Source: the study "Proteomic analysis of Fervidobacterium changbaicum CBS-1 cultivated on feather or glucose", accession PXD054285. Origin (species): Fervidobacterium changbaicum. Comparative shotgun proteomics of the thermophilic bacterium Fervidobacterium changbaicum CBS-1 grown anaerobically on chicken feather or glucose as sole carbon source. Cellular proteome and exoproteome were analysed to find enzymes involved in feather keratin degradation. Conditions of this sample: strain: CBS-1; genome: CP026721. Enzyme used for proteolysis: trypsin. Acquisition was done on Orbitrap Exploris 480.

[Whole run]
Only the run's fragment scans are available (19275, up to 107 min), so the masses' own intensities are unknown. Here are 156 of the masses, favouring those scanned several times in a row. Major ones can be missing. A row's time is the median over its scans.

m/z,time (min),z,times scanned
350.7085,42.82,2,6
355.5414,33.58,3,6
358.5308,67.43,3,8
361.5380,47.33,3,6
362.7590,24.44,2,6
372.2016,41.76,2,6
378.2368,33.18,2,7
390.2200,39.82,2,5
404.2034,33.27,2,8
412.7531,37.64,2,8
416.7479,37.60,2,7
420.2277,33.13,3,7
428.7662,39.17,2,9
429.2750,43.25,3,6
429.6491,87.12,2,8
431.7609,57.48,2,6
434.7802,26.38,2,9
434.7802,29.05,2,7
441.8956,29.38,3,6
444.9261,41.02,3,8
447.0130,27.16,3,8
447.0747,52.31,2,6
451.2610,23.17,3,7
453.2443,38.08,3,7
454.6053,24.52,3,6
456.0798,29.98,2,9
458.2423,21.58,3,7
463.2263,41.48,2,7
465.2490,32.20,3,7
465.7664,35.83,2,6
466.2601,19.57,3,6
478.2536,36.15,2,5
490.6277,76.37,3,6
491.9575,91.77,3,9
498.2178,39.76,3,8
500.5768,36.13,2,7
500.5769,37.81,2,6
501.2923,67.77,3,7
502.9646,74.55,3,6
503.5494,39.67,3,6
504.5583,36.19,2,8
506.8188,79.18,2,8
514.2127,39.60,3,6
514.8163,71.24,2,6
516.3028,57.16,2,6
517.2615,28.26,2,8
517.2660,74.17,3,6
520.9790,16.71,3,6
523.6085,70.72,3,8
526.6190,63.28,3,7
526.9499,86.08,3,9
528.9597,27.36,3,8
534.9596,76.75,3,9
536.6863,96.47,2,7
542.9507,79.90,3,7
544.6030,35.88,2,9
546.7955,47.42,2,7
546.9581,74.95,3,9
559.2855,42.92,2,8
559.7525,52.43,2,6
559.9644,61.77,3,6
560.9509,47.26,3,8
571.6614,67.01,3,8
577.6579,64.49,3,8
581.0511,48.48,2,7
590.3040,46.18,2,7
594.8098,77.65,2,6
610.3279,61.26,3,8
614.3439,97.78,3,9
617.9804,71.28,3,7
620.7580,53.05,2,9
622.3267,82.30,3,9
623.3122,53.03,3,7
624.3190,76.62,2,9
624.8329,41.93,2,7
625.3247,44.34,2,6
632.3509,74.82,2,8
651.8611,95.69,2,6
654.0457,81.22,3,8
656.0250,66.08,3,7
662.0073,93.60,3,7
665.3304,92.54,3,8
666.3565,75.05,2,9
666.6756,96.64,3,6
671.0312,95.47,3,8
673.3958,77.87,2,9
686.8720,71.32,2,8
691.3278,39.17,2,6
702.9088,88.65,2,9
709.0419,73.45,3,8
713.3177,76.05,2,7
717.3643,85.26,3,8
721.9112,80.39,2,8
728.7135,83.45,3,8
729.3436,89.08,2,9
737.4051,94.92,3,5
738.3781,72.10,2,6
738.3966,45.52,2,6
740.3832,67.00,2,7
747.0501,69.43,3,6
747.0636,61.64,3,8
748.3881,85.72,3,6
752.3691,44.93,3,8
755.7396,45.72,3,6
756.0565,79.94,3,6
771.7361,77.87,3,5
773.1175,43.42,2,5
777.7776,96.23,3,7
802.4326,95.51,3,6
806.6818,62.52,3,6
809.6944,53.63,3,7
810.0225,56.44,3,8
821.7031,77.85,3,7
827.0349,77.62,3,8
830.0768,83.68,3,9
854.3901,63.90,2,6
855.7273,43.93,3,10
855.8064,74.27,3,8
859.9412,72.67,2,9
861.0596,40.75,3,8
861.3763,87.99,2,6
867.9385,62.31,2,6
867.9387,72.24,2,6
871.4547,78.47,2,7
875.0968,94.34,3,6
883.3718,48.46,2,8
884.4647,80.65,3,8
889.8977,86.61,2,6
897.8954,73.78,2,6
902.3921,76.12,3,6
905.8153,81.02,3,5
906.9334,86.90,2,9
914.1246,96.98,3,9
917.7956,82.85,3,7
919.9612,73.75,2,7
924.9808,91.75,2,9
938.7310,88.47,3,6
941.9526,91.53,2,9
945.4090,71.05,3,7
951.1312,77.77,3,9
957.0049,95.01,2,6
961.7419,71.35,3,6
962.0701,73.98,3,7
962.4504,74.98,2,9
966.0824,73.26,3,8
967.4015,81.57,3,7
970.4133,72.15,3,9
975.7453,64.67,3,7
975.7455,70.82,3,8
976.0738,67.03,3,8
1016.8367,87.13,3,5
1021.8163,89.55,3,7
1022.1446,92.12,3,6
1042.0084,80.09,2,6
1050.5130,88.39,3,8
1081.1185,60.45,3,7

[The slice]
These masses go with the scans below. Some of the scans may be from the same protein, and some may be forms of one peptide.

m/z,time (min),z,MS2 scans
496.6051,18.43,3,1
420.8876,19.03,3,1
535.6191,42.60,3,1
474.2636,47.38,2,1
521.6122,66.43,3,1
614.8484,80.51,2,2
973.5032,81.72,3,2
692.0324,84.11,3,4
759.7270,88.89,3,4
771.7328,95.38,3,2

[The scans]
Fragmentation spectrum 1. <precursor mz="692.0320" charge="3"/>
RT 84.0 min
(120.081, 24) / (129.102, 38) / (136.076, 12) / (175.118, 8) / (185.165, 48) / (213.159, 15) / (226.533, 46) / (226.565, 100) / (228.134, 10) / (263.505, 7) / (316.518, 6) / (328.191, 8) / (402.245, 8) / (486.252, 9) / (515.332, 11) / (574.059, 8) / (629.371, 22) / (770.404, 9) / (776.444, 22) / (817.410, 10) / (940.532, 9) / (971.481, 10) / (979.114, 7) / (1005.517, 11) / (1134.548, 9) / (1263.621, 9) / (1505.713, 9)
Identified fragments:
  120.081 immonium F
  175.118 y1+
  185.165 a2+
  213.159 b2+
  228.134 NL internal
  328.191 b3+
  402.245 y3+
  486.252 DIKE internal
  515.332 y4+
  629.371 y5+
  776.444 y6+
  817.410 y13++
  940.532 b8+
  1005.517 y8+
  1134.548 y9+
  1263.621 y10+
  1505.713 y12+
Peptide candidates:
#1 LVDIKEIEENDFNLNIR | very strong
Protein: site-specific DNA-methyltransferase (adenine-specific) (CBS1_10245, A0ABX5QU38)

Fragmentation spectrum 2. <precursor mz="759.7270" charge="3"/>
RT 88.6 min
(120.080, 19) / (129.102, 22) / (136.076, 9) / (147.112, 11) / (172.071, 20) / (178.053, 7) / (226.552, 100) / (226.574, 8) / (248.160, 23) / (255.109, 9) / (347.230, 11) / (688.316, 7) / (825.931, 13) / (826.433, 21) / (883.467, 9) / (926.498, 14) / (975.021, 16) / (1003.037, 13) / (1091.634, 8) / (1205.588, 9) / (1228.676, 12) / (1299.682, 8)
Identified fragments:
  120.080 immonium F
  129.102 y1-H2O+
  147.112 y1+
  172.071 b2+
  248.160 y2+
  255.109 b3-H2O+
  347.230 y3+
  825.931 y15++
  826.433 y15++ M+1
  1003.037 y19++
  1228.676 y11+
  1299.682 y12+
Peptide candidates:
#1 NGTGPSIGFFAHADQIAFVVTK | strong

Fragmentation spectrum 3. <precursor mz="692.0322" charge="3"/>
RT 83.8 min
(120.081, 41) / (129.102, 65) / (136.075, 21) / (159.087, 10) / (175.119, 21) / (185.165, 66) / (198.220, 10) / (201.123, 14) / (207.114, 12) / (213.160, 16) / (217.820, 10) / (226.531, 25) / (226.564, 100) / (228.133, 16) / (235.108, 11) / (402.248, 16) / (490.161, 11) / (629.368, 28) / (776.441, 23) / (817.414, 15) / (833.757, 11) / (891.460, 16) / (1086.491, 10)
The same precursor as scan 1 and at about the same time. The peaks in common include scan 1's b2+, y1+, y3+, y5+, y6+ and y13++.
Identified fragments:
  120.081 immonium F
  175.119 y1+
  185.165 a2+
  213.160 b2+
  228.133 NL internal
  402.248 y3+
  629.368 y5+
  776.441 y6+
  817.414 y13++
  891.460 y7+
Peptide candidates:
#1 LVDIKEIEENDFNLNIR | strong
Protein: site-specific DNA-methyltransferase (adenine-specific) (CBS1_10245, A0ABX5QU38)

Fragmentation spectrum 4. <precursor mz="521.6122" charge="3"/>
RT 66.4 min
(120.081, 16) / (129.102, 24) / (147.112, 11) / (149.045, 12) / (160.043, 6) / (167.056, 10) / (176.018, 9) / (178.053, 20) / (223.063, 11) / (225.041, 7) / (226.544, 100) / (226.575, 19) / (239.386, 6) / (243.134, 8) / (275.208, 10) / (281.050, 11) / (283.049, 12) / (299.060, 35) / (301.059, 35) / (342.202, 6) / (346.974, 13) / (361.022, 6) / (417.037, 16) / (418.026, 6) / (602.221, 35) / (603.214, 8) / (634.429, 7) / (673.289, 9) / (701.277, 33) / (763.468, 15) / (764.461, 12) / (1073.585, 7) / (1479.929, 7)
Identified fragments:
  120.081 immonium F
  129.102 y1-H2O+
  147.112 y1+
  275.208 y2+
  342.202 VEL internal
  602.221 b5+
  634.429 y5+
  763.468 y6+
Peptide candidates:
#1 HYADDVVELFVKK | very strong
Protein: Oxaloacetate decarboxylase (CBS1_07775, A0ABX5QV01)

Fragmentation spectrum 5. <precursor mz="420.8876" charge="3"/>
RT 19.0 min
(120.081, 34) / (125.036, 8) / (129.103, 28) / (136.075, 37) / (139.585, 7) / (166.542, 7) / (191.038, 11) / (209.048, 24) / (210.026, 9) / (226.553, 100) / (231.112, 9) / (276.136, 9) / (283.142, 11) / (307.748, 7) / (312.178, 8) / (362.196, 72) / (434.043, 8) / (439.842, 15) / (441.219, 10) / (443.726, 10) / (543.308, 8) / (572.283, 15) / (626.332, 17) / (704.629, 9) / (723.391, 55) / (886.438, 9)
Identified fragments:
  120.081 immonium F
  136.075 immonium Y
  312.178 y2+
  362.196 y6++
  441.219 y3+
  443.726 y7++
  572.283 y9-H2O++
  626.332 y5+
  723.391 y6+
  886.438 y7+
Peptide candidates:
#1 VQFYPGKEHR | very strong

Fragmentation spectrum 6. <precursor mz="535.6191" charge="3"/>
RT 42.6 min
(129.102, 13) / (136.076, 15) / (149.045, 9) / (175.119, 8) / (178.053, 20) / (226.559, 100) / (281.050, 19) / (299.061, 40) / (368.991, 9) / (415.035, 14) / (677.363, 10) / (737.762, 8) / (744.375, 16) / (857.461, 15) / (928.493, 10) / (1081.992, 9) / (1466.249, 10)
Identified fragments:
  136.076 immonium Y
  175.119 y1+
  677.363 b6+
  744.375 y5+
  857.461 y6+
  928.493 y7+
Peptide candidates:
#1 KANYSLALDYYKR | strong

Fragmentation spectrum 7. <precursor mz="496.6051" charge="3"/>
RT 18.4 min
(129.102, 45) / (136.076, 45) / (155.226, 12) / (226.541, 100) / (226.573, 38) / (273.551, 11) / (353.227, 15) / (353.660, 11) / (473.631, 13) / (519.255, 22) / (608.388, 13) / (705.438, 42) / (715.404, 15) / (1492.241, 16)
Identified fragments:
  129.102 y1-H2O+
  136.076 immonium Y
  353.227 y6++
  519.255 b5+
  608.388 y5+
  705.438 y6+
Peptide candidates:
#1 KGGEFYTPPHVKK | strong
Protein: site-specific DNA-methyltransferase (adenine-specific) (CBS1_10245, A0ABX5QU38)

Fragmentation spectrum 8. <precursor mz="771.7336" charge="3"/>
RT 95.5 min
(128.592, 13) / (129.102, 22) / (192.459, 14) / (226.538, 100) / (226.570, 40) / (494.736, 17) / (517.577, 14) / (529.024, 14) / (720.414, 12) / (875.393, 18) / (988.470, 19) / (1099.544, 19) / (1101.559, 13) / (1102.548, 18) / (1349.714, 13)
Identified fragments:
  129.102 y1-H2O+
  494.736 b8++
  875.393 b7+
  988.470 b8+
  1099.544 y9+
  1101.559 b9+
Peptide candidates:
#1 MRESELEILLNEYSSIMKK | weak

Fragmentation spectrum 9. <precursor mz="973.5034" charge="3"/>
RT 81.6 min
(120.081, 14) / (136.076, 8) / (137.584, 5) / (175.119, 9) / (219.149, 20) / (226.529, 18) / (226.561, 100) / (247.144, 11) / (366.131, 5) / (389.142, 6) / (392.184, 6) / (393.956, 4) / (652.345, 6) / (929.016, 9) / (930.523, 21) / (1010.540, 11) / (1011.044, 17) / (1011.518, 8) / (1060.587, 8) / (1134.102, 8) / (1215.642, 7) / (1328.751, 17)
Identified fragments:
  120.081 immonium F
  136.076 immonium Y
  219.149 a2+
  247.144 b2+
  366.131 YSD internal
  929.016 y19++
  930.523 y9+
  1010.540 y20++
  1011.044 y20++ M+1
  1328.751 y14+
Peptide candidates:
#1 FVENYFVYSDVQVGGGKVPANLSSTLK | weak

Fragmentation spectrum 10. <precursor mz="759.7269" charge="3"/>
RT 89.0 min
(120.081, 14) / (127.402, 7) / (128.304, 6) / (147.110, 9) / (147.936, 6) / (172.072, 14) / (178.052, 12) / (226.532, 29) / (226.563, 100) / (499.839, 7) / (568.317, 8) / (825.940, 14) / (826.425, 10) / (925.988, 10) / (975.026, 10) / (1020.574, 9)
Same precursor as scan 2 and at about the same time. The peaks in common include that scan's b2+, y1+ and y15++.
Identified fragments:
  120.081 immonium F
  147.110 y1+
  172.072 b2+
  825.940 y15++
  925.988 y17++
  1020.574 y9+
Peptide candidates:
#1 NGTGPSIGFFAHADQIAFVVTK | weak

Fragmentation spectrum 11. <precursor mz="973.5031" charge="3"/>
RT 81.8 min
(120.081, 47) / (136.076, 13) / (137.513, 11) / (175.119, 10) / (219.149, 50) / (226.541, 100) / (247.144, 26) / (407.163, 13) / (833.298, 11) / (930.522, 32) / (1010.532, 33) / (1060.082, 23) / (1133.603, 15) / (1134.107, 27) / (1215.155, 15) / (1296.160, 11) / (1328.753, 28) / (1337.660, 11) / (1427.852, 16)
Identified fragments:
  120.081 immonium F
  136.076 immonium Y
  219.149 a2+
  247.144 b2+
  930.522 y9+
  1010.532 y20++
  1060.082 y21++
  1133.603 y22++
  1134.107 y22++ M+1
  1215.155 y23++
  1328.753 y14+
Peptide candidates:
#1 FVENYFVYSDVQVGGGKVPANLSSTLK | strong

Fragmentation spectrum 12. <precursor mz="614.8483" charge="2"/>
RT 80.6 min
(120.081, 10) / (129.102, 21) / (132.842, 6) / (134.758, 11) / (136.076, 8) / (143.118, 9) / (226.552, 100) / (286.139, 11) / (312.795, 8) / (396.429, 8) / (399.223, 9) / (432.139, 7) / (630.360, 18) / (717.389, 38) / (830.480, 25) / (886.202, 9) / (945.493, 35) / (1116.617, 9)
Identified fragments:
  143.118 a2+
  286.139 b3+
  399.223 b4+
  717.389 y6+
  830.480 y7+
Peptide candidates:
#1 LGDLLLGDEKR | strong
Protein: GGDEF domain-containing protein (CBS1_02110, A0ABX5QQD4)

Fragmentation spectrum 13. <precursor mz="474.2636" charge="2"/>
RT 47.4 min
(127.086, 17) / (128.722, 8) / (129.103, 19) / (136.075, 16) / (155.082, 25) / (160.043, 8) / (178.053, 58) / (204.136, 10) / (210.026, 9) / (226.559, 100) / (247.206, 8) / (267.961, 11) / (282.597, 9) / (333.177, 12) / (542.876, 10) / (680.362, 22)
Identified fragments:
  127.086 a2+
  129.103 y1-H2O+
  155.082 b2+
  204.136 y2+
  333.177 y3+
  680.362 y6+
Peptide candidates:
#1 GPITFVEGK | very strong

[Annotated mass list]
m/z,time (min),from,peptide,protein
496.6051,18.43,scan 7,KGGEFYTPPHVKK,site-specific DNA-methyltransferase (adenine-specific) (A0ABX5QU38)
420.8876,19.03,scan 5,VQFYPGKEHR,-
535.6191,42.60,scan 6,KANYSLALDYYKR,-
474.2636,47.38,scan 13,GPITFVEGK,-
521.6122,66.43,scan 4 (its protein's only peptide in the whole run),HYADDVVELFVKK,Oxaloacetate decarboxylase (A0ABX5QV01) (rests on one peptide)
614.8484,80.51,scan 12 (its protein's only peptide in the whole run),LGDLLLGDEKR,GGDEF domain-containing protein (A0ABX5QQD4) (rests on one peptide)
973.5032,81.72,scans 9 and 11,FVENYFVYSDVQVGGGKVPANLSSTLK,-
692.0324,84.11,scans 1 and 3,LVDIKEIEENDFNLNIR,site-specific DNA-methyltransferase (adenine-specific) (A0ABX5QU38)
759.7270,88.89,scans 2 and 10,NGTGPSIGFFAHADQIAFVVTK,-
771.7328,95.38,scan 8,MRESELEILLNEYSSIMKK (uncertain),-

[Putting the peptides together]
- Scans 1, 3 and 7: 2 peptides of site-specific DNA-methyltransferase (adenine-specific) (CBS1_10245, A0ABX5QU38). These scans cover residues 183-195 and 445-461 of its 814 residues.